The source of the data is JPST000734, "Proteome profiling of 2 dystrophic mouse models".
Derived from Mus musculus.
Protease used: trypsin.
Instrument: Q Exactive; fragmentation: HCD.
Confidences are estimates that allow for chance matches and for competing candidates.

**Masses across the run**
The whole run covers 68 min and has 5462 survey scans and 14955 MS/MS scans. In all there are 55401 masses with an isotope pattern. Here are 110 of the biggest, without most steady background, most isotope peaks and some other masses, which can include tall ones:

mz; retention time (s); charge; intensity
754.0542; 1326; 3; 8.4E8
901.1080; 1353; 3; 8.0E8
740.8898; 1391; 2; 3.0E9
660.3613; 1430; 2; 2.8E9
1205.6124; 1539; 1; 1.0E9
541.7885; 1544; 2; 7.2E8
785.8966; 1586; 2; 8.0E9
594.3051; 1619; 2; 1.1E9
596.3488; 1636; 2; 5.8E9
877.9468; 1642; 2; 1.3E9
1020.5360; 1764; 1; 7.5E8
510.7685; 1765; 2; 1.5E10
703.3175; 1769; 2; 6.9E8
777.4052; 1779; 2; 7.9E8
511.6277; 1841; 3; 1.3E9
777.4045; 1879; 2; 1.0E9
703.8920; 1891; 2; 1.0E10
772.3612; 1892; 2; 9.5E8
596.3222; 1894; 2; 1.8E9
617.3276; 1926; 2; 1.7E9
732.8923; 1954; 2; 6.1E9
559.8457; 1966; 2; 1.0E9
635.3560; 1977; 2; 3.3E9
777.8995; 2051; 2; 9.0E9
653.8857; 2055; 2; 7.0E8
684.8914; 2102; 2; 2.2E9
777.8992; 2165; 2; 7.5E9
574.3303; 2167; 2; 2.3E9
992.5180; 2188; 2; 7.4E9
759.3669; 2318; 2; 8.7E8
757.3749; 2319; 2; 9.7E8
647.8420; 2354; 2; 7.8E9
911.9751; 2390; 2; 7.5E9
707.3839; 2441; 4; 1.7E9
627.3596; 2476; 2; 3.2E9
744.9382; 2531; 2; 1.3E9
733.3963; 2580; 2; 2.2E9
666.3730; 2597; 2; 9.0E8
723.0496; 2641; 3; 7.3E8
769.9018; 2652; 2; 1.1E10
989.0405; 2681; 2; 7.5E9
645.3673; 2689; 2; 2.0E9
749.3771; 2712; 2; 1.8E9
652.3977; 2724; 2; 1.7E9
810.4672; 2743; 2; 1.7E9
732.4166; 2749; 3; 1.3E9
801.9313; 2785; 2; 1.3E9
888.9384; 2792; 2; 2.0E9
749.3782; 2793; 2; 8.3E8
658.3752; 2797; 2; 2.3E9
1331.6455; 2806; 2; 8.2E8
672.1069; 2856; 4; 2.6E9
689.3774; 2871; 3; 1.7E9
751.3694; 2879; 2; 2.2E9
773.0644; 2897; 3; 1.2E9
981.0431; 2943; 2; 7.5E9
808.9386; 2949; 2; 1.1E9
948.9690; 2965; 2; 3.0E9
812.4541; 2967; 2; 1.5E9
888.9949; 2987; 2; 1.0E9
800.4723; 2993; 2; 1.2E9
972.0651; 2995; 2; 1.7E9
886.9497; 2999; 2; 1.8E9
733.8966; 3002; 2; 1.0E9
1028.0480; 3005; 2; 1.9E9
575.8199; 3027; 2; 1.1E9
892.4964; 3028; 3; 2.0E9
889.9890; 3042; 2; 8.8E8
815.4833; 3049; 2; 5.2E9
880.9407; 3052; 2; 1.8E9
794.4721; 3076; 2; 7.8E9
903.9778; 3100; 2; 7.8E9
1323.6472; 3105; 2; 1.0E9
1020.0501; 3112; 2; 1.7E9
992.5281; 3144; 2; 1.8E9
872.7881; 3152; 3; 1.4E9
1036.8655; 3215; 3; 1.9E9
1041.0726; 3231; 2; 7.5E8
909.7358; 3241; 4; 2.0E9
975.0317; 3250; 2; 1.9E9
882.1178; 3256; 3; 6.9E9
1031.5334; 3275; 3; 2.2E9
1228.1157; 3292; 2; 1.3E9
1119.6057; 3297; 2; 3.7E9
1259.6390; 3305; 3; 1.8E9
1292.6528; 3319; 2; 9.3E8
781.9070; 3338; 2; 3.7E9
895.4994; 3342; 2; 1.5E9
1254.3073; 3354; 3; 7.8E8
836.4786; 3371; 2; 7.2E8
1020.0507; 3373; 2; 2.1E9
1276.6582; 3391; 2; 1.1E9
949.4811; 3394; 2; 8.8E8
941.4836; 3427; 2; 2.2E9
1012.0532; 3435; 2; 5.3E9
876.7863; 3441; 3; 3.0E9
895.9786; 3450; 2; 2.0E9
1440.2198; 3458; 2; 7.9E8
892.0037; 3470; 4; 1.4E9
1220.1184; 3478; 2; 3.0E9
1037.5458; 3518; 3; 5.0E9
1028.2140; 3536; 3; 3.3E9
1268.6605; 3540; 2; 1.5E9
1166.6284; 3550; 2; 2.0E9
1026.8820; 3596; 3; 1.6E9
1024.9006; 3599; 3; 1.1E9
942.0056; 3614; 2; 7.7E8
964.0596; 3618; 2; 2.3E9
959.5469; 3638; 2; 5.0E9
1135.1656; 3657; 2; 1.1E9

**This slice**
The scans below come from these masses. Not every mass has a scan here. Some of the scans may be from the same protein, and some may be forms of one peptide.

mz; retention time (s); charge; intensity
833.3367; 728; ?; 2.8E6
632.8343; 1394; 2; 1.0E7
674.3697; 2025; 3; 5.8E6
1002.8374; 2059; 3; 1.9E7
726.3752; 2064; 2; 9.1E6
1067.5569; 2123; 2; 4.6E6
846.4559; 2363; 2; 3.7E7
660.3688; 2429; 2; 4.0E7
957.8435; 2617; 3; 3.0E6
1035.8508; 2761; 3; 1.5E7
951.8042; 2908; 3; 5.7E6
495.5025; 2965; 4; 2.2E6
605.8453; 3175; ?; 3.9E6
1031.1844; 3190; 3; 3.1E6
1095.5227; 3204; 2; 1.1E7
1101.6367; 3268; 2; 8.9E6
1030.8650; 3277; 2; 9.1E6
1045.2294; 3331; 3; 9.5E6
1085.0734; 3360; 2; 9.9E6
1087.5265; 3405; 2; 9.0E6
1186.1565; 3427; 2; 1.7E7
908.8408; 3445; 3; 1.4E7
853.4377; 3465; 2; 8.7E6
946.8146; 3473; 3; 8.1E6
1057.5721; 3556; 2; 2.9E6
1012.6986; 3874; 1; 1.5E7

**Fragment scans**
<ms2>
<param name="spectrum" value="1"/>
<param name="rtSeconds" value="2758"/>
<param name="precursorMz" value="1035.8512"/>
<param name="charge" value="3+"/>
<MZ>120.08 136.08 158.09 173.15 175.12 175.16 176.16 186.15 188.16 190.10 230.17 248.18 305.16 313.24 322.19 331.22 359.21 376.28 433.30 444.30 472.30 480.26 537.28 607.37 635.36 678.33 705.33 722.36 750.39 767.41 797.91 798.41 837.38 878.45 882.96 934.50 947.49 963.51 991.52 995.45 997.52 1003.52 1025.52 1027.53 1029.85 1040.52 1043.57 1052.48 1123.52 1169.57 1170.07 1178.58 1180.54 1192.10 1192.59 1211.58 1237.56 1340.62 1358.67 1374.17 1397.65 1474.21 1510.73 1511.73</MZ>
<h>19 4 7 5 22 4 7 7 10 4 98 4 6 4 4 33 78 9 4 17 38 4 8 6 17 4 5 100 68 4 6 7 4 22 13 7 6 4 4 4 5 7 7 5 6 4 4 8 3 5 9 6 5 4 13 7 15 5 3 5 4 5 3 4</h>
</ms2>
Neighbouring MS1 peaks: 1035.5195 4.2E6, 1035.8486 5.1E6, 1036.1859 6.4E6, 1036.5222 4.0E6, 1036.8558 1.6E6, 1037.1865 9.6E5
Possible identities: {"[TMT6plex]-EIYDQFGEEGLK[TMT6plex]GGAGGTDGQGGTFR with an M+1 precursor": "90%"}
From: DnaJ homolog subfamily B member 4 (Dnajb4, Q9D832)
Explained peaks:
| m/z | ion |
|---|---|
| 120.08 | Imm-F |
| 136.08 | Imm-Y |
| 158.09 | y1-NH3 |
| 175.12 | y1 |
| 230.17 | tag ion |
| 305.16 | y2-NH3 |
| 322.19 | y2 |
| 331.22 | a1 |
| 359.21 | b1 |
| 444.30 | a2 |
| 472.30 | b2 |
| 480.26 | y4 |
| 537.28 | y5 |
| 607.37 | a3 |
| 635.36 | b3 |
| 705.33 | y7-NH3 |
| 722.36 | y7 |
| 750.39 | b4 |
| 797.91 | y15++ |
| 798.41 | y15++ isotope |
| 837.38 | y8 |
| 878.45 | b5 |
| 882.96 | y17++ |
| 934.50 | b12++ |
| 947.49 | y18++ |
| 991.52 | b14++ |
| 995.45 | y10 |
| 997.52 | a6 |
| 1025.52 | b6 |
| 1029.85 | prec-NH3+++ |
| 1040.52 | y20++ |
| 1052.48 | y11 |
| 1123.52 | y12 |
| 1169.57 | y22-NH3++ |
| 1170.07 | y22-NH3++ isotope |
| 1180.54 | y13 |
| 1192.10 | b19++ |
| 1192.59 | b19++ isotope |
| 1211.58 | b8 |
| 1237.56 | y14 |
| 1340.62 | b9 |
| 1397.65 | b10 |
| 1510.73 | b11 |
| 1511.73 | b11 isotope |

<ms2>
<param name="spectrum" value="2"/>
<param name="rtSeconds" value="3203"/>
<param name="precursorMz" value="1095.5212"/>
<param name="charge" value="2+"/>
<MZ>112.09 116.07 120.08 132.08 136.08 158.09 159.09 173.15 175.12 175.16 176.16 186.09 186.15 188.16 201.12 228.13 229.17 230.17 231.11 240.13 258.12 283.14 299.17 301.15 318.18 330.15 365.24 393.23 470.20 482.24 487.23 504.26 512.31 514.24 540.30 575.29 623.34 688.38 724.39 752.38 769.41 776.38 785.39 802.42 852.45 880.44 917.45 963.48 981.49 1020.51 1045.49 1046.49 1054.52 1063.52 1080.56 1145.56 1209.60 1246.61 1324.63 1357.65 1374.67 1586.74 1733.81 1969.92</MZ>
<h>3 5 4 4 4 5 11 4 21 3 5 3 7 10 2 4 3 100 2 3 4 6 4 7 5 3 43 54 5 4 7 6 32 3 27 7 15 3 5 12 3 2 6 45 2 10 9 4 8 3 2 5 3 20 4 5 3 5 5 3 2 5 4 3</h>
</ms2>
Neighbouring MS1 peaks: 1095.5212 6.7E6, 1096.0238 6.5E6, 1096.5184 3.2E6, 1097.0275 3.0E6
Possible identities: {"[TMT6plex]-YFM[Oxidation]EQTVEDNLAWE[Methyl]R": "90%"}
From: Myomesin 2 (Myom2, Q14BI5)
Explained peaks:
| m/z | ion |
|---|---|
| 112.09 | Imm-R-NH3 |
| 120.08 | Imm-F |
| 136.08 | Imm-Y |
| 158.09 | y1-NH3 |
| 159.09 | Imm-W |
| 175.12 | y1 |
| 201.12 | int. TV |
| 228.13 | int. NL |
| 230.17 | tag ion |
| 258.12 | int. AW |
| 299.17 | int. NLA |
| 301.15 | y2-NH3 |
| 318.18 | y2 |
| 330.15 | int. WE[Methyl] |
| 365.24 | a1 |
| 393.23 | b1 |
| 487.23 | y3-NH3 |
| 504.26 | y3 |
| 512.31 | a2 |
| 540.30 | b2 |
| 575.29 | y4 |
| 623.34 | b3-CH4SO |
| 688.38 | y5 |
| 752.38 | b4-CH4SO |
| 785.39 | y6-NH3 |
| 802.42 | y6 |
| 880.44 | b5-CH4SO |
| 917.45 | y7 |
| 981.49 | b6-CH4SO |
| 1045.49 | b6 |
| 1046.49 | y8 |
| 1063.52 | prec-CH4SO++ |
| 1080.56 | b7-CH4SO |
| 1145.56 | y9 |
| 1209.60 | b8-CH4SO |
| 1246.61 | y10 |
| 1324.63 | b9-CH4SO |
| 1357.65 | y11-NH3 |
| 1374.67 | y11 |
| 1586.74 | y13-CH4SO |
| 1733.81 | y14-CH4SO |

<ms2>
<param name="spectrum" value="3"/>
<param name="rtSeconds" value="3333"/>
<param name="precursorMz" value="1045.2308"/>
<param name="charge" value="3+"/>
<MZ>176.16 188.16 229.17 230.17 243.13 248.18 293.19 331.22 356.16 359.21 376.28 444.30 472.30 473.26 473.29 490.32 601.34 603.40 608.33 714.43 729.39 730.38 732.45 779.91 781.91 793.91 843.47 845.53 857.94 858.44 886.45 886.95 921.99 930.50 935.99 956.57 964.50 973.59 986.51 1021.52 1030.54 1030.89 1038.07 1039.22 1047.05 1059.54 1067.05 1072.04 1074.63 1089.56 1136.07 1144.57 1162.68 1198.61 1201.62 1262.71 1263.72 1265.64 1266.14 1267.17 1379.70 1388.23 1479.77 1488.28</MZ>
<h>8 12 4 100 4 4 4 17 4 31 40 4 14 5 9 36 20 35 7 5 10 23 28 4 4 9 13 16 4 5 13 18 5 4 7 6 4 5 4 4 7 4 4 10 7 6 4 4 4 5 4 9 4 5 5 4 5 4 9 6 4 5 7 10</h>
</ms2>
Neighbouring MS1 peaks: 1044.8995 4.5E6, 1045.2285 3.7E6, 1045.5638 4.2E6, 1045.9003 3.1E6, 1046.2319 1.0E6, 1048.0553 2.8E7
Possible identities: {"[TMT6plex]-ELEELSERLEEAGGVTSTQIELNK[TMT6plex] with an M+1 precursor": "99%"}
From: Myosin-3 (Myh3, P13541)
Explained peaks:
| m/z | ion |
|---|---|
| 230.17 | tag ion |
| 243.13 | int. LE |
| 331.22 | a1 |
| 359.21 | b1 |
| 376.28 | y1 |
| 444.30 | a2 |
| 472.30 | b2 |
| 473.29 | y2-NH3 |
| 490.32 | y2 |
| 601.34 | b3 |
| 603.40 | y3 |
| 608.33 | b8++ |
| 714.43 | y4-H2O |
| 729.39 | b10++ |
| 730.38 | b4 |
| 732.45 | y4 |
| 793.91 | b11++ |
| 843.47 | b5 |
| 845.53 | y5 |
| 857.94 | b13++ |
| 858.44 | b13++ isotope |
| 886.45 | b14++ |
| 886.95 | b14++ isotope |
| 930.50 | b6 |
| 935.99 | b15++ |
| 956.57 | y6-NH3 |
| 973.59 | y6 |
| 986.51 | b16++ |
| 1039.22 | prec-NH3+++ |
| 1059.54 | b7 |
| 1072.04 | b18-NH3++ |
| 1074.63 | y7 |
| 1136.07 | b19-NH3++ |
| 1144.57 | b19++ |
| 1198.61 | b8-NH3 |
| 1262.71 | y9 |
| 1265.64 | b21++ |
| 1266.14 | b21++ isotope |

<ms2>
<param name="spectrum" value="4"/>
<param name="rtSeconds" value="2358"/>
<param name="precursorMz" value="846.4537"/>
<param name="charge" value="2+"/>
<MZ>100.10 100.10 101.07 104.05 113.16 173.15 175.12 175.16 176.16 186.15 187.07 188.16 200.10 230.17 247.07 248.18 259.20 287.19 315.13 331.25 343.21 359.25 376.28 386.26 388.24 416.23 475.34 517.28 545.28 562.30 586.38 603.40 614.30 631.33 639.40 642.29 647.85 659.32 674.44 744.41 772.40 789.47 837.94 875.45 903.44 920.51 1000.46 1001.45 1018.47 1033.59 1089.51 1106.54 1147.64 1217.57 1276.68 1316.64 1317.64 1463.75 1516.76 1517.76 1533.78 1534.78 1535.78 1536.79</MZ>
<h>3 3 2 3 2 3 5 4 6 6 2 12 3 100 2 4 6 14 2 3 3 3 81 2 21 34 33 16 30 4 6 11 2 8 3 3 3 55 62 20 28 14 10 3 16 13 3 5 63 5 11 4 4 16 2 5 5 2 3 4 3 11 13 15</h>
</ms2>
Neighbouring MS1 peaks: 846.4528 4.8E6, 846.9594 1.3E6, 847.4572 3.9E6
Possible identities: {"[TMT6plex]-GEENLMDAQVK[TMT6plex]": "99%"}
From: T-complex protein 1 subunit theta (Cct8, P42932)
Explained peaks:
| m/z | ion |
|---|---|
| 101.07 | Imm-Q |
| 104.05 | Imm-M |
| 187.07 | int. DA |
| 200.10 | int. AQ |
| 230.17 | tag ion |
| 247.07 | int. MD |
| 259.20 | a1 |
| 287.19 | b1 |
| 315.13 | int. DAQ |
| 359.25 | y1-NH3 |
| 376.28 | y1 |
| 388.24 | a2 |
| 416.23 | b2 |
| 475.34 | y2 |
| 517.28 | a3 |
| 545.28 | b3 |
| 586.38 | y3-NH3 |
| 603.40 | y3 |
| 631.33 | a4 |
| 642.29 | b4-NH3 |
| 659.32 | b4 |
| 674.44 | y4 |
| 744.41 | a5 |
| 772.40 | b5 |
| 789.47 | y5 |
| 837.94 | prec-NH3++ |
| 875.45 | a6 |
| 903.44 | b6 |
| 920.51 | y6 |
| 1000.46 | b7-H2O |
| 1001.45 | b7-NH3 |
| 1018.47 | b7 |
| 1033.59 | y7 |
| 1089.51 | b8 |
| 1147.64 | y8 |
| 1217.57 | b9 |
| 1276.68 | y9 |
| 1316.64 | b10 |
| 1317.64 | b10 isotope |

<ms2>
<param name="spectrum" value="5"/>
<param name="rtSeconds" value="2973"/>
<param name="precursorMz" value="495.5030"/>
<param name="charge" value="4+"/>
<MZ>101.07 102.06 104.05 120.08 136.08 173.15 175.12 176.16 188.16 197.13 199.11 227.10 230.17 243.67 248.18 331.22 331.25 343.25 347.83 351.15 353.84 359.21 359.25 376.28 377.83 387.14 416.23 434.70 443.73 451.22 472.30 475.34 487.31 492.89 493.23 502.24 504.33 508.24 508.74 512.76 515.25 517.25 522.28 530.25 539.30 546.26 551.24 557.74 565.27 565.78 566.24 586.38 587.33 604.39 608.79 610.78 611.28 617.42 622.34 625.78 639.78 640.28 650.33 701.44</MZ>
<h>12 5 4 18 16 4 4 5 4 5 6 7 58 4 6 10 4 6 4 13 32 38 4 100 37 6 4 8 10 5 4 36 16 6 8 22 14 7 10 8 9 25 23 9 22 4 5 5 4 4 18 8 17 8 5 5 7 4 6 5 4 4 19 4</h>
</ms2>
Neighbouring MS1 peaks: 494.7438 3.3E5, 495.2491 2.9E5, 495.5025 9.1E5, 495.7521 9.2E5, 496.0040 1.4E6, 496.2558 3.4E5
Possible identities: {"[TMT6plex]-EYQISAGDFPEVK[TMT6plex] + a calcium ion in place of two protons (+37.947 Da) (site open)": "90%"}
From: EH domain-containing protein 4 (Ehd4, Q9EQP2)
Explained peaks:
| m/z | ion |
|---|---|
| 101.07 | Imm-Q |
| 102.06 | Imm-E |
| 120.08 | Imm-F |
| 136.08 | Imm-Y |
| 230.17 | tag ion |
| 331.22 | a1 |
| 359.21 | b1 |
| 359.25 | y1-NH3 |
| 376.28 | y1 |
| 475.34 | y2 |
| 522.28 | b2 |
| 565.27 | y8++ |
| 565.78 | y8++ isotope |
| 586.38 | y3-H2O |
| 604.39 | y3 |
| 608.79 | y9++ |
| 622.34 | a3 |
| 650.33 | b3 |
| 701.44 | y4 |

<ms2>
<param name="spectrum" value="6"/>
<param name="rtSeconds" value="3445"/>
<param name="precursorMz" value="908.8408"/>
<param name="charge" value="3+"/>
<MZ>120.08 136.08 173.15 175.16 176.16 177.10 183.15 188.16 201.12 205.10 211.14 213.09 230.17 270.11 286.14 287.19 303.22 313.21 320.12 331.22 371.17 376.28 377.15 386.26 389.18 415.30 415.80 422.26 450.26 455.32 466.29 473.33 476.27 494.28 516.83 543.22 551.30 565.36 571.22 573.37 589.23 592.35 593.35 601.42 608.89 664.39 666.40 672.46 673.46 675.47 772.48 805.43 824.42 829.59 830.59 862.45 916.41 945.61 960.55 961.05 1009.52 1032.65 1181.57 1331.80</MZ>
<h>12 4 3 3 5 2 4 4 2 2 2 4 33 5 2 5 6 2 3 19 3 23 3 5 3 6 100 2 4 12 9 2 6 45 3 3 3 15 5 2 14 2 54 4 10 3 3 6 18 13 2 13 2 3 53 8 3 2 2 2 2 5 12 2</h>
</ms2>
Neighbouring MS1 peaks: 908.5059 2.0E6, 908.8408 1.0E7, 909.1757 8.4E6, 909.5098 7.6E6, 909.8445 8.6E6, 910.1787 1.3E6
Possible identities: {"[TMT6plex]-TYVPDGFGDIVDALSDPK[TMT6plex]K[TMT6plex]": "99%"}
From: 1-phosphatidylinositol 4,5-bisphosphate phosphodiesterase (Plcb4, Q91UZ1)
Explained peaks:
| m/z | ion |
|---|---|
| 120.08 | Imm-F |
| 136.08 | Imm-Y |
| 177.10 | int. GF-CO |
| 201.12 | int. LS |
| 205.10 | int. GF |
| 213.09 | int. PD |
| 230.17 | tag ion |
| 270.11 | int. PDG |
| 286.14 | int. GDI |
| 303.22 | a1 |
| 320.12 | int. DGF |
| 331.22 | b1 |
| 376.28 | y1 |
| 377.15 | int. DGFG |
| 415.80 | y3++ |
| 455.32 | int. PK[TMT6plex] |
| 466.29 | a2 |
| 476.27 | b2-H2O |
| 494.28 | b2 |
| 516.83 | y5++ |
| 565.36 | a3 |
| 573.37 | y6++ |
| 589.23 | int. PDGFGD |
| 593.35 | b3 |
| 608.89 | y7++ |
| 666.40 | y8++ |
| 772.48 | y10++ |
| 805.43 | b5 |
| 830.59 | y3 |
| 862.45 | b6 |
| 945.61 | y4 |
| 960.55 | y14++ |
| 961.05 | y14++ isotope |
| 1009.52 | b7 |
| 1032.65 | y5 |
| 1181.57 | b9 |
| 1331.80 | y8 |

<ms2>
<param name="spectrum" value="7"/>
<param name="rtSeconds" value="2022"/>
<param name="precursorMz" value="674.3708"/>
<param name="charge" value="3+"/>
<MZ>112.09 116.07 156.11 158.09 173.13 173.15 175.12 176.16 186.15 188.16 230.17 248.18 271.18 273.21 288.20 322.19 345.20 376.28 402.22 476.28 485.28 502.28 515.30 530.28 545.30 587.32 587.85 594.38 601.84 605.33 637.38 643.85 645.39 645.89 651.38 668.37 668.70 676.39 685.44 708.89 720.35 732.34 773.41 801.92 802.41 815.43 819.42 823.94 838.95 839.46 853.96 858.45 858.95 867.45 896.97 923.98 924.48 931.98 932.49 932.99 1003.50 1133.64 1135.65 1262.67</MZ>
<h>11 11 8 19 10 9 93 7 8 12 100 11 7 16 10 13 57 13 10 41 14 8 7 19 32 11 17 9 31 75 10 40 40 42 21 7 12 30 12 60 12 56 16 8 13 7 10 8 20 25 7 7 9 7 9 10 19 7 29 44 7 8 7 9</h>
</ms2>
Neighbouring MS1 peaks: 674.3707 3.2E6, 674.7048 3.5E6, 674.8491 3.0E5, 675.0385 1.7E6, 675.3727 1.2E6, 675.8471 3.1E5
Possible identities: {"[TMT6plex]-DGQSDK[TMT6plex]LVDETSIR": "99%"}
From: Dystonin (Dst, Q91ZU6)
Explained peaks:
| m/z | ion |
|---|---|
| 112.09 | Imm-R-NH3 |
| 158.09 | y1-NH3 |
| 175.12 | y1 |
| 230.17 | tag ion |
| 271.18 | y2-NH3 |
| 288.20 | y2 |
| 345.20 | b1 |
| 402.22 | b2 |
| 476.28 | y4 |
| 502.28 | a3 |
| 530.28 | b3 |
| 545.30 | b6++ |
| 587.32 | y5-H2O |
| 601.84 | b7++ |
| 605.33 | y5 |
| 645.39 | y9++ |
| 645.89 | y9++ isotope |
| 651.38 | b8++ |
| 668.37 | prec-H2O+++ |
| 668.70 | prec-NH3+++ |
| 685.44 | int. DK[TMT6plex]LV |
| 708.89 | b9++ |
| 720.35 | y6 |
| 732.34 | b5 |
| 773.41 | b10++ |
| 801.92 | y12-NH3++ |
| 815.43 | b11-NH3++ |
| 819.42 | y7 |
| 823.94 | b11++ |
| 838.95 | y13++ |
| 839.46 | y13++ isotope |
| 858.45 | b12-H2O++ |
| 858.95 | b12-NH3++ |
| 867.45 | b12++ |

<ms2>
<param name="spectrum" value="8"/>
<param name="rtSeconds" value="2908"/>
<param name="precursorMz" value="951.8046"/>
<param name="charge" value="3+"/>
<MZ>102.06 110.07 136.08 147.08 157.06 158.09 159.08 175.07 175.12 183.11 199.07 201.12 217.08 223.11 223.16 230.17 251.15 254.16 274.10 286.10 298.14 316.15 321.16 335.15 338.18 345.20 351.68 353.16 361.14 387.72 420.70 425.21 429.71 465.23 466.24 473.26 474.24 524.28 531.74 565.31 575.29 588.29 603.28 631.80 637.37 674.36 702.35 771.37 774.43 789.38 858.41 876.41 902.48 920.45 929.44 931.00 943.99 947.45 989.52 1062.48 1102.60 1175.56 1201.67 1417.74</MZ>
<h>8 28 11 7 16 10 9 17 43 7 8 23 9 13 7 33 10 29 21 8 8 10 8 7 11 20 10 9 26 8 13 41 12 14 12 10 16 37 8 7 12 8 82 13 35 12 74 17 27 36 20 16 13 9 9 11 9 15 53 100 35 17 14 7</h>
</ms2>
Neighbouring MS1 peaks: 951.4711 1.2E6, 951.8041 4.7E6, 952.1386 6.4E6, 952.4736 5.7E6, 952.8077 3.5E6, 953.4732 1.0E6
Possible identities: {"[TMT6plex]-DEEVSSADISSSSEVISQHLVSYR": "99%"}
From: Nucleoprotein TPR (Tpr, F6ZDS4)
Explained peaks:
| m/z | ion |
|---|---|
| 102.06 | Imm-E |
| 110.07 | Imm-H |
| 136.08 | Imm-Y |
| 147.08 | int. SS-CO |
| 157.06 | int. SS-H2O |
| 158.09 | y1-NH3 |
| 159.08 | int. SA |
| 175.07 | int. SS |
| 175.12 | y1 |
| 183.11 | int. IS-H2O |
| 199.07 | int. SE-H2O |
| 201.12 | int. IS |
| 217.08 | int. SE |
| 223.16 | int. HL-CO |
| 230.17 | tag ion |
| 251.15 | int. HL |
| 274.10 | int. SAD |
| 298.14 | int. EVS-H2O |
| 316.15 | int. EVS |
| 321.16 | y2-NH3 |
| 335.15 | int. SQH-H2O |
| 338.18 | y2 |
| 345.20 | b1 |
| 353.16 | int. SQH |
| 361.14 | int. SSAD |
| 387.72 | y6++ |
| 425.21 | y3 |
| 466.24 | int. ISQH |
| 474.24 | b2 |
| 524.28 | y4 |
| 575.29 | a3 |
| 603.28 | b3 |
| 637.37 | y5 |
| 674.36 | a4 |
| 702.35 | b4 |
| 771.37 | b5-H2O |
| 774.43 | y6 |
| 789.38 | b5 |
| 858.41 | b6-H2O |
| 876.41 | b6 |
| 902.48 | y7 |
| 929.44 | b7-H2O |
| 947.45 | b7 |
| 989.52 | y8 |
| 1062.48 | b8 |
| 1102.60 | y9 |
| 1175.56 | b9 |
| 1201.67 | y10 |
| 1417.74 | y12 |

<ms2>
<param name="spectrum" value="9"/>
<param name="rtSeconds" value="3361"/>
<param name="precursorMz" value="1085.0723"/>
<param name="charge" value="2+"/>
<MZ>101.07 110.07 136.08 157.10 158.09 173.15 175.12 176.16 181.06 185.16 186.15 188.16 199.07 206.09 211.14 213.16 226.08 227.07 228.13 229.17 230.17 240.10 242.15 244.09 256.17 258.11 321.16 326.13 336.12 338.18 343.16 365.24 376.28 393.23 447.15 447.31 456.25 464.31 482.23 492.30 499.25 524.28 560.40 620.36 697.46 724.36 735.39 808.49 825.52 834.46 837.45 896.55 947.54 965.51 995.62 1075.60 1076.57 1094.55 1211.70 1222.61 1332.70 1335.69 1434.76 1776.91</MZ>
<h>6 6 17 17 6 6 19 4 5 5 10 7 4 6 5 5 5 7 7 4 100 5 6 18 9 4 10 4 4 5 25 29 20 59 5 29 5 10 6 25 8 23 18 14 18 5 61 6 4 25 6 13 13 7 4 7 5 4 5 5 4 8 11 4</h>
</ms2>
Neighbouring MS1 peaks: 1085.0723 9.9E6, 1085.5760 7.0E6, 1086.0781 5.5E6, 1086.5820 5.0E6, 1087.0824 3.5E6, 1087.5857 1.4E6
Possible identities: {"[TMT6plex]-YVQDVLQEQLAESVYR": "99%"}
From: Nitric oxide synthase 1 (Nos1, Q9Z0J4)
Explained peaks:
| m/z | ion |
|---|---|
| 101.07 | Imm-Q |
| 136.08 | Imm-Y |
| 158.09 | y1-NH3 |
| 175.12 | y1 |
| 185.16 | int. VL-CO |
| 213.16 | int. VL |
| 228.13 | int. VQ |
| 230.17 | tag ion |
| 240.10 | int. QE-H2O |
| 242.15 | int. LQ |
| 244.09 | int. QD |
| 258.11 | int. QE |
| 321.16 | y2-NH3 |
| 338.18 | y2 |
| 343.16 | int. VQD |
| 365.24 | a1 |
| 393.23 | b1 |
| 456.25 | int. QDVL |
| 464.31 | a2 |
| 492.30 | b2 |
| 499.25 | int. LQEQ |
| 524.28 | y4 |
| 620.36 | b3 |
| 724.36 | y6 |
| 735.39 | b4 |
| 834.46 | b5 |
| 837.45 | y7 |
| 947.54 | b6 |
| 965.51 | y8 |
| 1075.60 | b7 |
| 1076.57 | prec-NH3++ |
| 1094.55 | y9 |
| 1222.61 | y10 |
| 1332.70 | b9 |
| 1335.69 | y11 |
| 1434.76 | y12 |
| 1776.91 | y15 |

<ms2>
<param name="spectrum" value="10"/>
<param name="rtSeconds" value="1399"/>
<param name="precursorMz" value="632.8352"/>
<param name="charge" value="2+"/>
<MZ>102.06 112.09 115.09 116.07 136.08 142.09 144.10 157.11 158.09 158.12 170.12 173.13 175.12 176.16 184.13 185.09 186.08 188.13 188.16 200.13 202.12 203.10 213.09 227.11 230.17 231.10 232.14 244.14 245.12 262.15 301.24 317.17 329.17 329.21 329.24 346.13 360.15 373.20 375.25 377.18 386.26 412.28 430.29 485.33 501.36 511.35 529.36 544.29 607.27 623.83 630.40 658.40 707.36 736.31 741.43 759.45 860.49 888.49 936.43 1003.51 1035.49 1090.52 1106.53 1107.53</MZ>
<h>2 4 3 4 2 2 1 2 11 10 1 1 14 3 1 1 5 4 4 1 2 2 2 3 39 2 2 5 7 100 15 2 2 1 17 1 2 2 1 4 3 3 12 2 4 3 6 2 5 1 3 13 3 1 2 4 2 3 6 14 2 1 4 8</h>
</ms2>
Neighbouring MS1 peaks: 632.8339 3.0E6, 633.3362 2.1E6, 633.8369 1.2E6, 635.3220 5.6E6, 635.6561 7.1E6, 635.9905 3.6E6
Possible identities: {"[TMT6plex]-VTVETEDSR": "99%"}
From: Myosin-3 (Myh3, P13541)
Explained peaks:
| m/z | ion |
|---|---|
| 102.06 | Imm-E |
| 112.09 | Imm-R-NH3 |
| 157.11 | y1-H2O |
| 158.09 | y1-NH3 |
| 175.12 | y1 |
| 203.10 | int. ET-CO |
| 213.09 | int. ET-H2O |
| 230.17 | tag ion |
| 231.10 | int. ET |
| 244.14 | y2-H2O |
| 245.12 | y2-NH3 |
| 262.15 | y2 |
| 301.24 | a1 |
| 329.24 | b1 |
| 346.13 | int. TED |
| 360.15 | y3-NH3 |
| 377.18 | y3 |
| 412.28 | b2-H2O |
| 430.29 | b2 |
| 501.36 | a3 |
| 511.35 | b3-H2O |
| 529.36 | b3 |
| 607.27 | y5 |
| 623.83 | prec-H2O++ |
| 630.40 | a4 |
| 658.40 | b4 |
| 736.31 | y6 |
| 741.43 | b5-H2O |
| 759.45 | b5 |
| 860.49 | a6 |
| 888.49 | b6 |
| 936.43 | y8 |
| 1003.51 | b7 |

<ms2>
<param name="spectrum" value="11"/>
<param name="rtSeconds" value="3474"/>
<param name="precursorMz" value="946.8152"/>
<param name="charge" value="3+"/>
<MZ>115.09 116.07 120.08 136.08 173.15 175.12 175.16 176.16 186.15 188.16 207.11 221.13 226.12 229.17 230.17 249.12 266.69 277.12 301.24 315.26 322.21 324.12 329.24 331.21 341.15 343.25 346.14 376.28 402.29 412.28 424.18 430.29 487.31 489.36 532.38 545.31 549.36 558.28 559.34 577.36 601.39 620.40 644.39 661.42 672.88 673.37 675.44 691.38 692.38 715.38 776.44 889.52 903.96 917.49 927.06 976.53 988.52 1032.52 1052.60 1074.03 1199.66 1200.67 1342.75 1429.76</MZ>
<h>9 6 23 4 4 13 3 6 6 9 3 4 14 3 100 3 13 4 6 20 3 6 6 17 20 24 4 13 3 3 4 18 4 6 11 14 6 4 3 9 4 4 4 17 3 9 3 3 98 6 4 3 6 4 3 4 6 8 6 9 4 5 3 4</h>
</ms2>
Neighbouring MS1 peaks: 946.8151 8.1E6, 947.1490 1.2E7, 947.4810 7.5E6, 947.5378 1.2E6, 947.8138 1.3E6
Possible identities: {"[TMT6plex]-ISFDPQDTFESE[Methyl]FYLDEK[TMT6plex]R": "85%"}
From: Serine (or cysteine) peptidase inhibitor, clade A, member 3K (Serpina3k, A0A0R4J0I1) (or a close relative)
Explained peaks:
| m/z | ion |
|---|---|
| 120.08 | Imm-F |
| 136.08 | Imm-Y |
| 175.12 | y1 |
| 221.13 | int. TF-CO |
| 226.12 | int. PQ |
| 230.17 | tag ion |
| 249.12 | int. TF |
| 266.69 | y2++ |
| 277.12 | int. FE |
| 315.26 | a1 |
| 322.21 | y3-H2O++ |
| 331.21 | y3++ |
| 341.15 | int. DPQ |
| 343.25 | b1 |
| 402.29 | a2 |
| 412.28 | b2-H2O |
| 430.29 | b2 |
| 487.31 | int. EK[TMT6plex] |
| 532.38 | y2 |
| 549.36 | a3 |
| 559.34 | b3-H2O |
| 577.36 | b3 |
| 644.39 | y3-NH3 |
| 661.42 | y3 |
| 692.38 | b4 |
| 715.38 | y9++ |
| 903.96 | y12++ |
| 917.49 | b6 |
| 1032.52 | b7 |
| 1052.60 | y6 |
| 1074.03 | y15++ |
| 1199.66 | y7 |
| 1200.67 | y7 isotope |
| 1429.76 | y9 |

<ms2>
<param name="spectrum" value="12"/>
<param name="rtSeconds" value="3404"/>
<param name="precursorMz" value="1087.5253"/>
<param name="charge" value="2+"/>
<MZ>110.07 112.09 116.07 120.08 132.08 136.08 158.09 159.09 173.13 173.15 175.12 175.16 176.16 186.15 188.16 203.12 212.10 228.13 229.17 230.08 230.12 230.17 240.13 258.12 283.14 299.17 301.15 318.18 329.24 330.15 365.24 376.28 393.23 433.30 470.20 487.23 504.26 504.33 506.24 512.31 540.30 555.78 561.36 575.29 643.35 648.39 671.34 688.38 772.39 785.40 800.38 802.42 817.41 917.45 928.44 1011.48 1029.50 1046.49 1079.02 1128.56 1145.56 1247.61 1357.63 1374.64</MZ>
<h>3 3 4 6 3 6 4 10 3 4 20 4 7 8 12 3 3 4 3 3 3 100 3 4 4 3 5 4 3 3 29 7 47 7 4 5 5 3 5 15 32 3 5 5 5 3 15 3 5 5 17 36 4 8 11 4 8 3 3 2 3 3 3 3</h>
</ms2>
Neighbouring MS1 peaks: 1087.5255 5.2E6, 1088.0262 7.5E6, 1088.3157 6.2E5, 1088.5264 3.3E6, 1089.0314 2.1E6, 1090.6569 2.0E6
Relative to scan 2, this peptide measures about 15.99 Da lighter. Shared peaks include scan 2's y2, y3, y4, y5, y6, y7, y8 and y9. Moved by the same mass: that scan's b6 to 1029.50.
Possible identities: {"[TMT6plex]-YFMEQTVEDNLAWE[Methyl]R": "90%"}
From: Myomesin 2 (Myom2, Q14BI5)
Explained peaks:
| m/z | ion |
|---|---|
| 112.09 | Imm-R-NH3 |
| 120.08 | Imm-F |
| 136.08 | Imm-Y |
| 158.09 | y1-NH3 |
| 159.09 | Imm-W |
| 175.12 | y1 |
| 228.13 | int. NL |
| 230.08 | int. DN |
| 230.17 | tag ion |
| 258.12 | int. AW |
| 299.17 | int. NLA |
| 301.15 | y2-NH3 |
| 318.18 | y2 |
| 330.15 | int. WE[Methyl] |
| 365.24 | a1 |
| 393.23 | b1 |
| 487.23 | y3-NH3 |
| 504.26 | y3 |
| 512.31 | a2 |
| 540.30 | b2 |
| 575.29 | y4 |
| 643.35 | a3 |
| 671.34 | b3 |
| 688.38 | y5 |
| 772.39 | a4 |
| 785.40 | y6-NH3 |
| 800.38 | b4 |
| 802.42 | y6 |
| 917.45 | y7 |
| 928.44 | b5 |
| 1011.48 | b6-H2O |
| 1029.50 | b6 |
| 1046.49 | y8 |
| 1079.02 | prec-NH3++ |
| 1128.56 | b7 |
| 1145.56 | y9 |
| 1357.63 | y11-NH3 |

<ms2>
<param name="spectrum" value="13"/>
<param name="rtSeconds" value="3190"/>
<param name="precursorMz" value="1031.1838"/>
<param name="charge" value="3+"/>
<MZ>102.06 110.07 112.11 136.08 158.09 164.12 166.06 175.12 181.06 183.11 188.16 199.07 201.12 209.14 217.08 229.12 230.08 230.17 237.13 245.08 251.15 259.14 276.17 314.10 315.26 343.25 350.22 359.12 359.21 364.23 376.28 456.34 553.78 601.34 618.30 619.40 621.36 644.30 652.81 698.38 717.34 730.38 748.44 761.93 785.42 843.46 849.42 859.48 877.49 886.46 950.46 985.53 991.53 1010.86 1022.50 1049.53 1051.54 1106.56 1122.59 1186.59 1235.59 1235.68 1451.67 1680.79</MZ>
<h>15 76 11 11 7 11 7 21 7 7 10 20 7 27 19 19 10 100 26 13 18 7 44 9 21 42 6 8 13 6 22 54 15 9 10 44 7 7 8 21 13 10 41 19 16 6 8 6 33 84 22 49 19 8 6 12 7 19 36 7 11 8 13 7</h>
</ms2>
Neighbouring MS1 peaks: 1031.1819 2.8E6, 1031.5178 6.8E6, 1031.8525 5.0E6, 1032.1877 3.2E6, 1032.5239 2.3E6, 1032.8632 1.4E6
Possible identities: {"[TMT6plex]-ILYEENDESEVEIIHVTSPM[Oxidation]LETR": "99%"}
From: Dipeptidyl peptidase 8 (Dpp8, Q80YA7)
Explained peaks:
| m/z | ion |
|---|---|
| 102.06 | Imm-E |
| 110.07 | Imm-H |
| 136.08 | Imm-Y |
| 158.09 | y1-NH3 |
| 175.12 | y1 |
| 183.11 | int. VT-H2O |
| 199.07 | int. ES-H2O |
| 201.12 | int. VT |
| 209.14 | int. HV-CO |
| 217.08 | int. ES |
| 229.12 | int. EV |
| 230.08 | int. ND |
| 230.17 | tag ion |
| 237.13 | int. HV |
| 245.08 | int. DE |
| 251.15 | int. IH |
| 259.14 | y2-NH3 |
| 276.17 | y2 |
| 315.26 | a1 |
| 343.25 | b1 |
| 350.22 | int. IHV |
| 359.12 | int. END |
| 364.23 | int. IIH |
| 456.34 | b2 |
| 619.40 | b3 |
| 698.38 | y6-CH4SO |
| 748.44 | b4 |
| 785.42 | y7-CH4SO |
| 849.42 | y7 |
| 859.48 | b5-H2O |
| 877.49 | b5 |
| 886.46 | y8-CH4SO |
| 950.46 | y8 |
| 985.53 | y9-CH4SO |
| 991.53 | b6 |
| 1049.53 | y9 |
| 1106.56 | b7 |
| 1122.59 | y10-CH4SO |
| 1186.59 | y10 |
| 1235.59 | b8 |
| 1235.68 | y11-CH4SO |
| 1451.67 | b10 |

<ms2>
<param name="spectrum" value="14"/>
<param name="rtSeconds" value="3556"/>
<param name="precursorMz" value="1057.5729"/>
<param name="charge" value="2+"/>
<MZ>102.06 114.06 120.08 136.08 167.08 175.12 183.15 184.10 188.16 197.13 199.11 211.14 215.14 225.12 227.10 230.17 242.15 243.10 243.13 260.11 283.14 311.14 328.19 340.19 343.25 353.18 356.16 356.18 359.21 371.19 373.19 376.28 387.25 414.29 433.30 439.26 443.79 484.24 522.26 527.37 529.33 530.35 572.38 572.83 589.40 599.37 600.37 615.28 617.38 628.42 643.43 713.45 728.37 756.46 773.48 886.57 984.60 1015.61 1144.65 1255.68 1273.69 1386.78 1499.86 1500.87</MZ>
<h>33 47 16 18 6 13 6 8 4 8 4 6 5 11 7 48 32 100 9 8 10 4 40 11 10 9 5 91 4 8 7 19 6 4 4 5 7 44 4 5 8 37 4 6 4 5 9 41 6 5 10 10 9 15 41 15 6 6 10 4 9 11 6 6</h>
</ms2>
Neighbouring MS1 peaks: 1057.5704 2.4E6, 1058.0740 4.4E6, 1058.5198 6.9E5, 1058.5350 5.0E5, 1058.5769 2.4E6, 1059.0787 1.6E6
Possible identities: {"[Acetyl]-AELQMLLEEEIPSGK[TMT6plex]R": "99%"}
From: Abl interactor 1 (Abi1, Q8CBW3)
Explained peaks:
| m/z | ion |
|---|---|
| 102.06 | Imm-E |
| 114.06 | b1 |
| 175.12 | y1 |
| 183.15 | int. IP-CO |
| 211.14 | int. IP |
| 215.14 | int. EL-CO |
| 225.12 | int. EL-H2O |
| 230.17 | tag ion |
| 242.15 | int. LQ |
| 243.10 | b2 |
| 243.13 | int. EL |
| 260.11 | int. QM |
| 328.19 | a3 |
| 340.19 | int. EIP |
| 353.18 | int. ELQ-H2O |
| 356.18 | b3 |
| 371.19 | int. ELQ |
| 373.19 | int. LQM |
| 484.24 | b4 |
| 572.38 | y3-NH3 |
| 572.83 | y8++ |
| 589.40 | y3 |
| 599.37 | int. PSGK[TMT6plex] |
| 615.28 | b5 |
| 728.37 | b6 |
| 756.46 | y5-NH3 |
| 773.48 | y5 |
| 886.57 | y6 |
| 1015.61 | y7 |
| 1144.65 | y8 |
| 1255.68 | y9-H2O |
| 1273.69 | y9 |
| 1386.78 | y10 |
| 1499.86 | y11 |
| 1500.87 | y11 isotope |

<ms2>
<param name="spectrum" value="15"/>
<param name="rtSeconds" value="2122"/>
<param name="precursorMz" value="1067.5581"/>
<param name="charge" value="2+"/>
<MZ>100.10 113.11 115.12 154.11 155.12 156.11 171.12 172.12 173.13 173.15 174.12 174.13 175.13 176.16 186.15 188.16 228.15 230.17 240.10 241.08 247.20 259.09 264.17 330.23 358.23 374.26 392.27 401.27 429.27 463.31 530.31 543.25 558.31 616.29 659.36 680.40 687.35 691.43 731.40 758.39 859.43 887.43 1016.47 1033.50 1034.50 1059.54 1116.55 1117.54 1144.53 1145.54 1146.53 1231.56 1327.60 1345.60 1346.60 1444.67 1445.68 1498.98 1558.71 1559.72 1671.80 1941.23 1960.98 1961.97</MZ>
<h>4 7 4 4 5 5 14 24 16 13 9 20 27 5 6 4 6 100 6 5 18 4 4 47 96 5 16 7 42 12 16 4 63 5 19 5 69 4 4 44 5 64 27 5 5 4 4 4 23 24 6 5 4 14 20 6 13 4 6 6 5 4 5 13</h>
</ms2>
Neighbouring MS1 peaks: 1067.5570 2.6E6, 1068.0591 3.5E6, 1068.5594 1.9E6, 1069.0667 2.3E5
Possible identities: unknown

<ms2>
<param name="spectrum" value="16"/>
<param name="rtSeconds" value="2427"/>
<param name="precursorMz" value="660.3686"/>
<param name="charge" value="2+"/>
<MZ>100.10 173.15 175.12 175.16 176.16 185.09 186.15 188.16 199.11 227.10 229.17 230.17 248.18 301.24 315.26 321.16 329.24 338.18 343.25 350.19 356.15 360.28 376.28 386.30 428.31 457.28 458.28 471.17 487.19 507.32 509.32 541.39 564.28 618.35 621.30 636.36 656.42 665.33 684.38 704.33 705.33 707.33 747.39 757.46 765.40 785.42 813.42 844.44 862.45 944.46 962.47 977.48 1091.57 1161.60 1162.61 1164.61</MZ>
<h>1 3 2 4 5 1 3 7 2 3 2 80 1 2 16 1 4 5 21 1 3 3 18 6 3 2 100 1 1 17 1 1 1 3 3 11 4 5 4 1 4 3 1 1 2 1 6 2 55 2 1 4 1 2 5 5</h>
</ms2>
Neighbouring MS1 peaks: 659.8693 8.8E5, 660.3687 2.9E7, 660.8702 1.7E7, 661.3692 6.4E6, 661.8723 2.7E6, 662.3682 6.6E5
Possible identities: {"[TMT6plex]-LDPEEMK[TMT6plex]": "99%"}
From: Mitochondrial import receptor subunit TOM5 homolog (Tomm5, B1AXP6)
Explained peaks:
| m/z | ion |
|---|---|
| 199.11 | int. PE-CO |
| 227.10 | int. PE |
| 230.17 | tag ion |
| 315.26 | a1 |
| 343.25 | b1 |
| 356.15 | int. PEE |
| 376.28 | y1 |
| 458.28 | b2 |
| 471.17 | int. DPEE |
| 487.19 | int. PEEM |
| 507.32 | y2 |
| 618.35 | y3-H2O |
| 636.36 | y3 |
| 684.38 | b4 |
| 747.39 | y4-H2O |
| 765.40 | y4 |
| 785.42 | a5 |
| 813.42 | b5 |
| 844.44 | y5-H2O |
| 862.45 | y5 |
| 944.46 | b6 |
| 977.48 | y6 |

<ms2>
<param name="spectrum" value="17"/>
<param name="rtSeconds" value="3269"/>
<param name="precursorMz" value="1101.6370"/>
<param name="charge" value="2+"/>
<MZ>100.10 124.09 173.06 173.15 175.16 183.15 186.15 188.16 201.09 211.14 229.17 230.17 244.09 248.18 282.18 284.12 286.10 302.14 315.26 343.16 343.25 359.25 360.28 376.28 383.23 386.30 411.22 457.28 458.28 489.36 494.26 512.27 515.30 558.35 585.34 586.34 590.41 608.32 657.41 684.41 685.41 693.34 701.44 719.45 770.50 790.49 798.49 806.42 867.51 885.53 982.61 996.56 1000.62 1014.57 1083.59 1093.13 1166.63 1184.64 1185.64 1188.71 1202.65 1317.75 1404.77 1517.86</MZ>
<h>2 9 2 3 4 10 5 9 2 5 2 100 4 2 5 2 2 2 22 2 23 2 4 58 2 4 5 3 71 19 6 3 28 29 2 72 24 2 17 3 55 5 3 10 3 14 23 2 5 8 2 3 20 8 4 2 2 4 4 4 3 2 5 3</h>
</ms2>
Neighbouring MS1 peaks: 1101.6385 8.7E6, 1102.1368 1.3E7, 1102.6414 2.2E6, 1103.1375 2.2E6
Possible identities: {"[TMT6plex]-IDGAVISESTPIAETIK[TMT6plex]": "99%"}
From: Lamina-associated polypeptide 2, isoforms beta/delta/epsilon/gamma (Tmpo, Q61029)
Explained peaks:
| m/z | ion |
|---|---|
| 173.06 | int. DG |
| 183.15 | int. PI-CO |
| 201.09 | int. AE |
| 211.14 | int. PI |
| 230.17 | tag ion |
| 244.09 | int. DGA |
| 282.18 | int. PIA |
| 284.12 | int. AET-H2O |
| 302.14 | int. AET |
| 315.26 | a1 |
| 343.16 | int. DGAV |
| 343.25 | b1 |
| 359.25 | y1-NH3 |
| 376.28 | y1 |
| 383.23 | int. TPIA |
| 411.22 | int. PIAE |
| 458.28 | b2 |
| 489.36 | y2 |
| 512.27 | int. PIAET |
| 515.30 | b3 |
| 558.35 | a4 |
| 586.34 | b4 |
| 590.41 | y3 |
| 657.41 | a5 |
| 685.41 | b5 |
| 701.44 | y4-H2O |
| 719.45 | y4 |
| 770.50 | a6 |
| 790.49 | y5 |
| 798.49 | b6 |
| 867.51 | b7-H2O |
| 885.53 | b7 |
| 982.61 | y7-H2O |
| 996.56 | b8-H2O |
| 1000.62 | y7 |
| 1014.57 | b8 |
| 1083.59 | b9-H2O |
| 1093.13 | prec-NH3++ |
| 1184.64 | b10-H2O |
| 1185.64 | b10-H2O isotope |
| 1188.71 | y9 |
| 1202.65 | b10 |
| 1317.75 | y10 |
| 1404.77 | y11 |
| 1517.86 | y12 |

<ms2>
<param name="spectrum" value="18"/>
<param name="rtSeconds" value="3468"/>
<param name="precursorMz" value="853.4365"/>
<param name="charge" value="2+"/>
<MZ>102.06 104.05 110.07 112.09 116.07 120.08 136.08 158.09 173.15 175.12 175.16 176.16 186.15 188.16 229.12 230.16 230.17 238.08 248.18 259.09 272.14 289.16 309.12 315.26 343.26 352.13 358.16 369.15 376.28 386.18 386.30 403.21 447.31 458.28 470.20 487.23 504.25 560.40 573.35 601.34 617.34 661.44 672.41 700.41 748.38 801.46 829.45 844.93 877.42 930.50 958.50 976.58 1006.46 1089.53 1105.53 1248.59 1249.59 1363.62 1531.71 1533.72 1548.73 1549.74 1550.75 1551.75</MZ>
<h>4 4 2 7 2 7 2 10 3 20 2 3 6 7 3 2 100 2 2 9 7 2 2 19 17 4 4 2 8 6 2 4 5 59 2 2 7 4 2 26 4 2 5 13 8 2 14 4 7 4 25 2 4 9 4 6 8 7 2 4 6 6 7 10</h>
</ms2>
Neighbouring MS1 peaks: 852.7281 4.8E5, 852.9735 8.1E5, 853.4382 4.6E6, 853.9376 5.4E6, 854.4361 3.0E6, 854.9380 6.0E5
Possible identities: {"[TMT6plex]-IDE[Methyl]VEEMLTNNR": "90%"}
From: NADH dehydrogenase [ubiquinone] iron-sulfur protein 2, mitochondrial (Ndufs2, Q91WD5)
Explained peaks:
| m/z | ion |
|---|---|
| 102.06 | Imm-E |
| 104.05 | Imm-M |
| 112.09 | Imm-R-NH3 |
| 158.09 | y1-NH3 |
| 175.12 | y1 |
| 229.12 | int. VE |
| 230.17 | tag ion |
| 259.09 | int. DE[Methyl] |
| 272.14 | y2-NH3 |
| 289.16 | y2 |
| 315.26 | a1 |
| 343.26 | b1 |
| 358.16 | int. DE[Methyl]V |
| 386.18 | y3-NH3 |
| 403.21 | y3 |
| 458.28 | b2 |
| 487.23 | y4-NH3 |
| 504.25 | y4 |
| 573.35 | a3 |
| 601.34 | b3 |
| 617.34 | y5 |
| 672.41 | a4 |
| 700.41 | b4 |
| 748.38 | y6 |
| 801.46 | a5 |
| 829.45 | b5 |
| 844.93 | prec-NH3++ |
| 877.42 | y7 |
| 930.50 | a6 |
| 958.50 | b6 |
| 1006.46 | y8 |
| 1089.53 | b7 |
| 1105.53 | y9 |
| 1248.59 | y10 |
| 1249.59 | y10 isotope |
| 1363.62 | y11 |

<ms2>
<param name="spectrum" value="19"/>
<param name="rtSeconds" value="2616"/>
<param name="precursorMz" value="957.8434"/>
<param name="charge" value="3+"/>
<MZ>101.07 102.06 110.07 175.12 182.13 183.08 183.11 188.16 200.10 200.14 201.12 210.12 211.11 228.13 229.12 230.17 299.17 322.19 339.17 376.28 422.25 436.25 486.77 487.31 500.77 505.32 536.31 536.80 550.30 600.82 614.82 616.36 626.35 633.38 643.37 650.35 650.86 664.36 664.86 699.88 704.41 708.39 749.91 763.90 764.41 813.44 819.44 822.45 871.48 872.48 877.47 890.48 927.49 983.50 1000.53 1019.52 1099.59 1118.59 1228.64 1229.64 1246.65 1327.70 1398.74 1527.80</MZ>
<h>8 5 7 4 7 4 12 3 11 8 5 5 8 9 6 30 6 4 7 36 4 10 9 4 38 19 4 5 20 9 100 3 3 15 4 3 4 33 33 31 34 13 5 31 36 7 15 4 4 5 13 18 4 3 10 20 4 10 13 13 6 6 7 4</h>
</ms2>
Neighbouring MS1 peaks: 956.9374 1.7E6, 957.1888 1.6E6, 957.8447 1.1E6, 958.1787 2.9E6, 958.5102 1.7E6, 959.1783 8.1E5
Possible identities: {"[TMT6plex]-RQEVEEVEVAQVQVEADAQEK[TMT6plex]": "99%"}
From: Potassium channel tetramerisation domain containing 17 (Kctd17, E0CYQ0)
Explained peaks:
| m/z | ion |
|---|---|
| 101.07 | Imm-Q |
| 102.06 | Imm-E |
| 200.10 | int. AQ |
| 200.14 | int. QV-CO |
| 201.12 | int. EV-CO |
| 211.11 | int. EV-H2O |
| 228.13 | int. QV |
| 229.12 | int. EV |
| 230.17 | tag ion |
| 299.17 | int. VAQ |
| 322.19 | b3++ |
| 376.28 | y1 |
| 436.25 | b5++ |
| 487.31 | y2-H2O |
| 500.77 | b6++ |
| 505.32 | y2 |
| 550.30 | b7++ |
| 614.82 | b8++ |
| 616.36 | y3-NH3 |
| 626.35 | b3-NH3 |
| 633.38 | y3 |
| 643.37 | b3 |
| 664.36 | b9++ |
| 664.86 | b9++ isotope |
| 699.88 | b10++ |
| 704.41 | y4 |
| 763.90 | b11++ |
| 764.41 | b11++ isotope |
| 813.44 | b12++ |
| 819.44 | y5 |
| 871.48 | b5 |
| 877.47 | b13++ |
| 890.48 | y6 |
| 927.49 | y15-H2O++ |
| 983.50 | b6-NH3 |
| 1000.53 | b6 |
| 1019.52 | y7 |
| 1099.59 | b7 |
| 1118.59 | y8 |
| 1228.64 | b8 |
| 1229.64 | b8 isotope |
| 1246.65 | y9 |
| 1327.70 | b9 |
| 1398.74 | b10 |
| 1527.80 | y12-NH3 |

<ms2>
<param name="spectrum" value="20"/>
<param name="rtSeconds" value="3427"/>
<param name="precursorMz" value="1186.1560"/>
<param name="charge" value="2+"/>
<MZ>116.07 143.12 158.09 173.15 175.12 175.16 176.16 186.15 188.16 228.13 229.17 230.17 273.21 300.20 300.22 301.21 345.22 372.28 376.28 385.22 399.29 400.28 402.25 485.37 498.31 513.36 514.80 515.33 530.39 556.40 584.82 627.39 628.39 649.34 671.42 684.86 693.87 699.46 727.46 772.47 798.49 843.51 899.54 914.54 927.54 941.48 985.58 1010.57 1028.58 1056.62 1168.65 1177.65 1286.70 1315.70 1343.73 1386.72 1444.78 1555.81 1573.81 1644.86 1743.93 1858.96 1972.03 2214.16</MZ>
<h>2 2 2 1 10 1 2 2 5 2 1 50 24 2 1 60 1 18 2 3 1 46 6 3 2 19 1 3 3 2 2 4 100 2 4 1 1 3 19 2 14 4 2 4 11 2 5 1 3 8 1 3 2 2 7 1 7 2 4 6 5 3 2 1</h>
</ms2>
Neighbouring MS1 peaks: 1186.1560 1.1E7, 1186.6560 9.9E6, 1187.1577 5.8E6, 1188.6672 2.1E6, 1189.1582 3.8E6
Possible identities: {"[TMT6plex]-AVLDVAETGTEAAAATGVIGGIR": "99%"}
From: Serine (or cysteine) peptidase inhibitor, clade A, member 3K (Serpina3k, A0A0R4J0I1)
Explained peaks:
| m/z | ion |
|---|---|
| 158.09 | y1-NH3 |
| 175.12 | y1 |
| 228.13 | int. IGG |
| 230.17 | tag ion |
| 273.21 | a1 |
| 301.21 | b1 |
| 345.22 | y3 |
| 372.28 | a2 |
| 385.22 | y4-NH3 |
| 400.28 | b2 |
| 402.25 | y4 |
| 485.37 | a3 |
| 498.31 | y5-NH3 |
| 513.36 | b3 |
| 515.33 | y5 |
| 584.82 | y13-NH3++ |
| 628.39 | b4 |
| 671.42 | y7 |
| 699.46 | a5 |
| 727.46 | b5 |
| 772.47 | y8 |
| 798.49 | b6 |
| 843.51 | y9 |
| 899.54 | a7 |
| 914.54 | y10 |
| 927.54 | b7 |
| 985.58 | y11 |
| 1010.57 | b8-H2O |
| 1028.58 | b8 |
| 1056.62 | y12 |
| 1168.65 | b10-H2O |
| 1177.65 | prec-NH3++ |
| 1286.70 | y14 |
| 1315.70 | b11 |
| 1343.73 | y15 |
| 1386.72 | b12 |
| 1444.78 | y16 |
| 1555.81 | y17-H2O |
| 1573.81 | y17 |
| 1644.86 | y18 |
| 1743.93 | y19 |
| 1858.96 | y20 |
| 1972.03 | y21 |

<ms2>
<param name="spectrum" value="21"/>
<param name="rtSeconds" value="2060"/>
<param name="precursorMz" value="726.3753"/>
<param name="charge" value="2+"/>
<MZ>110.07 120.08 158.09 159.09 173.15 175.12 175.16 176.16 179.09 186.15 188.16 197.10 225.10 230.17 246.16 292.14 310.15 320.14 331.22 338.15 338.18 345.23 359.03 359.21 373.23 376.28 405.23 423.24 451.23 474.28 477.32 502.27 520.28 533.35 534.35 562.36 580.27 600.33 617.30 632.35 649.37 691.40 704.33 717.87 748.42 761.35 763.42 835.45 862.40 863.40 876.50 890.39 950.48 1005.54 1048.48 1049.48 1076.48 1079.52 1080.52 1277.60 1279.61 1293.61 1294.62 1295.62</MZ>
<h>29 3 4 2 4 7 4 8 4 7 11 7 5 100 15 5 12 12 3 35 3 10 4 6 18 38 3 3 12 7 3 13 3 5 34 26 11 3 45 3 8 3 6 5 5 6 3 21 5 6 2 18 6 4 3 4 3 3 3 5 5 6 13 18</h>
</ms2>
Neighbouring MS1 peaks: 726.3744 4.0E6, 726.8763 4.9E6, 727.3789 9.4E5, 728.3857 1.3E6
Possible identities: {"[TMT6plex]-E[Methyl]EDSGEWK[TMT6plex]": "85%"}
From: Myomesin 2 (Myom2, Q14BI5)
Explained peaks:
| m/z | ion |
|---|---|
| 159.09 | Imm-W |
| 230.17 | tag ion |
| 345.23 | a1 |
| 373.23 | b1 |
| 376.28 | y1 |
| 474.28 | a2 |
| 502.27 | b2 |
| 562.36 | y2 |
| 617.30 | b3 |
| 691.40 | y3 |
| 704.33 | b4 |
| 717.87 | prec-NH3++ |
| 748.42 | y4 |
| 761.35 | b5 |
| 835.45 | y5 |
| 862.40 | a6 |
| 890.39 | b6 |
| 950.48 | y6 |
| 1048.48 | a7 |
| 1049.48 | a7 isotope |
| 1076.48 | b7 |
| 1079.52 | y7 |
| 1080.52 | y7 isotope |

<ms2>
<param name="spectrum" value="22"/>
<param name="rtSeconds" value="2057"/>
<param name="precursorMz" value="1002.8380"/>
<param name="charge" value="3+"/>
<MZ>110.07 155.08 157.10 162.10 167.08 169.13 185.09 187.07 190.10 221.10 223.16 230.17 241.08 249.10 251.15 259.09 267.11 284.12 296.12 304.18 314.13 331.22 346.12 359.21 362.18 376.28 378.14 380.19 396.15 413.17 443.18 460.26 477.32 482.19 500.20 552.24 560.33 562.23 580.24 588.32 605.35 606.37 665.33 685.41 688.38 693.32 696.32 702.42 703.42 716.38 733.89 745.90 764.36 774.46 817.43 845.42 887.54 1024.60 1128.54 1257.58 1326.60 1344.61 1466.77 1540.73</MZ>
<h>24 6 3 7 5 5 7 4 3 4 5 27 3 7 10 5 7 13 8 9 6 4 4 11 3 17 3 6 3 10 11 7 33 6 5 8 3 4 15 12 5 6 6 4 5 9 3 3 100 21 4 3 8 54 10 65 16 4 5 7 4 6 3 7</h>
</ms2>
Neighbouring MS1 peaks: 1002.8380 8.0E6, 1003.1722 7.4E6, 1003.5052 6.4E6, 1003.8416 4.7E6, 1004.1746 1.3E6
Possible identities: {"[TMT6plex]-ETQQEPGEESPVPSEEHLAPETK[TMT6plex]": "99%"}
From: Transforming, acidic coiled-coil containing protein 2 (Tacc2, E9Q8T1)
Explained peaks:
| m/z | ion |
|---|---|
| 110.07 | Imm-H |
| 155.08 | int. PG |
| 157.10 | int. SP-CO |
| 167.08 | int. SP-H2O |
| 185.09 | int. SP |
| 187.07 | int. GE |
| 223.16 | int. HL-CO |
| 230.17 | tag ion |
| 241.08 | int. EE-H2O |
| 249.10 | int. EH-H2O |
| 251.15 | int. HL |
| 259.09 | int. EE |
| 267.11 | int. EH |
| 284.12 | int. EPG |
| 296.12 | int. ESP-H2O |
| 314.13 | int. ESP |
| 331.22 | a1 |
| 346.12 | int. EES |
| 359.21 | b1 |
| 362.18 | int. EHL-H2O |
| 376.28 | y1 |
| 378.14 | int. EEH-H2O |
| 380.19 | int. EHL |
| 396.15 | int. EEH |
| 413.17 | int. EPGE |
| 443.18 | int. EESP |
| 460.26 | b2 |
| 477.32 | y2 |
| 500.20 | int. PGEES |
| 560.33 | a3 |
| 580.24 | int. PSEEH |
| 588.32 | b3 |
| 606.37 | y3 |
| 685.41 | y4-H2O |
| 688.38 | a4 |
| 693.32 | int. PSEEHL |
| 703.42 | y4 |
| 716.38 | b4 |
| 733.89 | y11++ |
| 774.46 | y5 |
| 817.43 | a5 |
| 845.42 | b5 |
| 887.54 | y6 |
| 1024.60 | y7 |
| 1128.54 | b8 |
| 1257.58 | b9 |
| 1326.60 | b10-H2O |
| 1344.61 | b10 |
| 1466.77 | y11 |
| 1540.73 | b12 |

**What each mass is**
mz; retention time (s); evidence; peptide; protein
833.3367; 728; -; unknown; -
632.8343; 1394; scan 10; [TMT6plex]-VTVETEDSR; Myh3
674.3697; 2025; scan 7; [TMT6plex]-DGQSDK[TMT6plex]LVDETSIR; Dst
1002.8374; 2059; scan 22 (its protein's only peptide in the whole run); [TMT6plex]-ETQQEPGEESPVPSEEHLAPETK[TMT6plex]; Tacc2 (rests on one peptide)
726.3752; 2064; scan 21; [TMT6plex]-E[Methyl]EDSGEWK[TMT6plex]; Myom2
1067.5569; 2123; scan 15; unknown; -
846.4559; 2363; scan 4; [TMT6plex]-GEENLMDAQVK[TMT6plex]; Cct8
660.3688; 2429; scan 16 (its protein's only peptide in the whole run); [TMT6plex]-LDPEEMK[TMT6plex]; Tomm5 (rests on one peptide)
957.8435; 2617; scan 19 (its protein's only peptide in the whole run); [TMT6plex]-RQEVEEVEVAQVQVEADAQEK[TMT6plex]; Kctd17 (rests on one peptide)
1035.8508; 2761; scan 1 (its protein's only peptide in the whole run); [TMT6plex]-EIYDQFGEEGLK[TMT6plex]GGAGGTDGQGGTFR with an M+1 precursor; Dnajb4 (rests on one peptide)
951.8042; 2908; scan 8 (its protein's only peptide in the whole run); [TMT6plex]-DEEVSSADISSSSEVISQHLVSYR; Tpr (rests on one peptide)
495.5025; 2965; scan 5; [TMT6plex]-EYQISAGDFPEVK[TMT6plex] with a calcium ion in place of two protons (+37.947 Da); the site is not settled; Ehd4
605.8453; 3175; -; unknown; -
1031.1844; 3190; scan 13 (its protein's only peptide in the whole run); [TMT6plex]-ILYEENDESEVEIIHVTSPM[Oxidation]LETR; Dpp8 (rests on one peptide)
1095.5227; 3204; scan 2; [TMT6plex]-YFM[Oxidation]EQTVEDNLAWE[Methyl]R; Myom2
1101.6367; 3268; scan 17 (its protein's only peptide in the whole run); [TMT6plex]-IDGAVISESTPIAETIK[TMT6plex]; Tmpo (rests on one peptide)
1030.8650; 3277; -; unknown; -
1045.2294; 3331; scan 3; [TMT6plex]-ELEELSERLEEAGGVTSTQIELNK[TMT6plex] with an M+1 precursor; Myh3
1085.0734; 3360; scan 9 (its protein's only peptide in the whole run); [TMT6plex]-YVQDVLQEQLAESVYR; Nos1 (rests on one peptide)
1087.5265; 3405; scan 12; [TMT6plex]-YFMEQTVEDNLAWE[Methyl]R; Myom2
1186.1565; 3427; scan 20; [TMT6plex]-AVLDVAETGTEAAAATGVIGGIR; Serpina3k
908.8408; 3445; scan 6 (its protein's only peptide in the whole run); [TMT6plex]-TYVPDGFGDIVDALSDPK[TMT6plex]K[TMT6plex]; Plcb4 (rests on one peptide)
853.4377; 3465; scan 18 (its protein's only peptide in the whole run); [TMT6plex]-IDE[Methyl]VEEMLTNNR; Ndufs2 (rests on one peptide)
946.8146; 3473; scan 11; [TMT6plex]-ISFDPQDTFESE[Methyl]FYLDEK[TMT6plex]R; Serpina3k (or a close relative)
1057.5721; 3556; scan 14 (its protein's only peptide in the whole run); [Acetyl]-AELQMLLEEEIPSGK[TMT6plex]R; Abi1 (rests on one peptide)
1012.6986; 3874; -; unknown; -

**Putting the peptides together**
- Scans 2, 12 and 21: 2 peptides of Myomesin 2 (Myom2, Q14BI5). These scans cover residues 129-143 and 853-860 of its 1463 residues.
- Scans 3 and 10: 2 peptides of Myosin-3 (Myh3, P13541). These scans cover residues 60-68 and 1143-1166 of its 1940 residues.
- Scans 11 and 20: 2 peptides of Serine (or cysteine) peptidase inhibitor, clade A, member 3K (Serpina3k, A0A0R4J0I1). These scans cover residues 218-236 and 361-383 of its 418 residues. 1 of the peptides could also come from a close relative.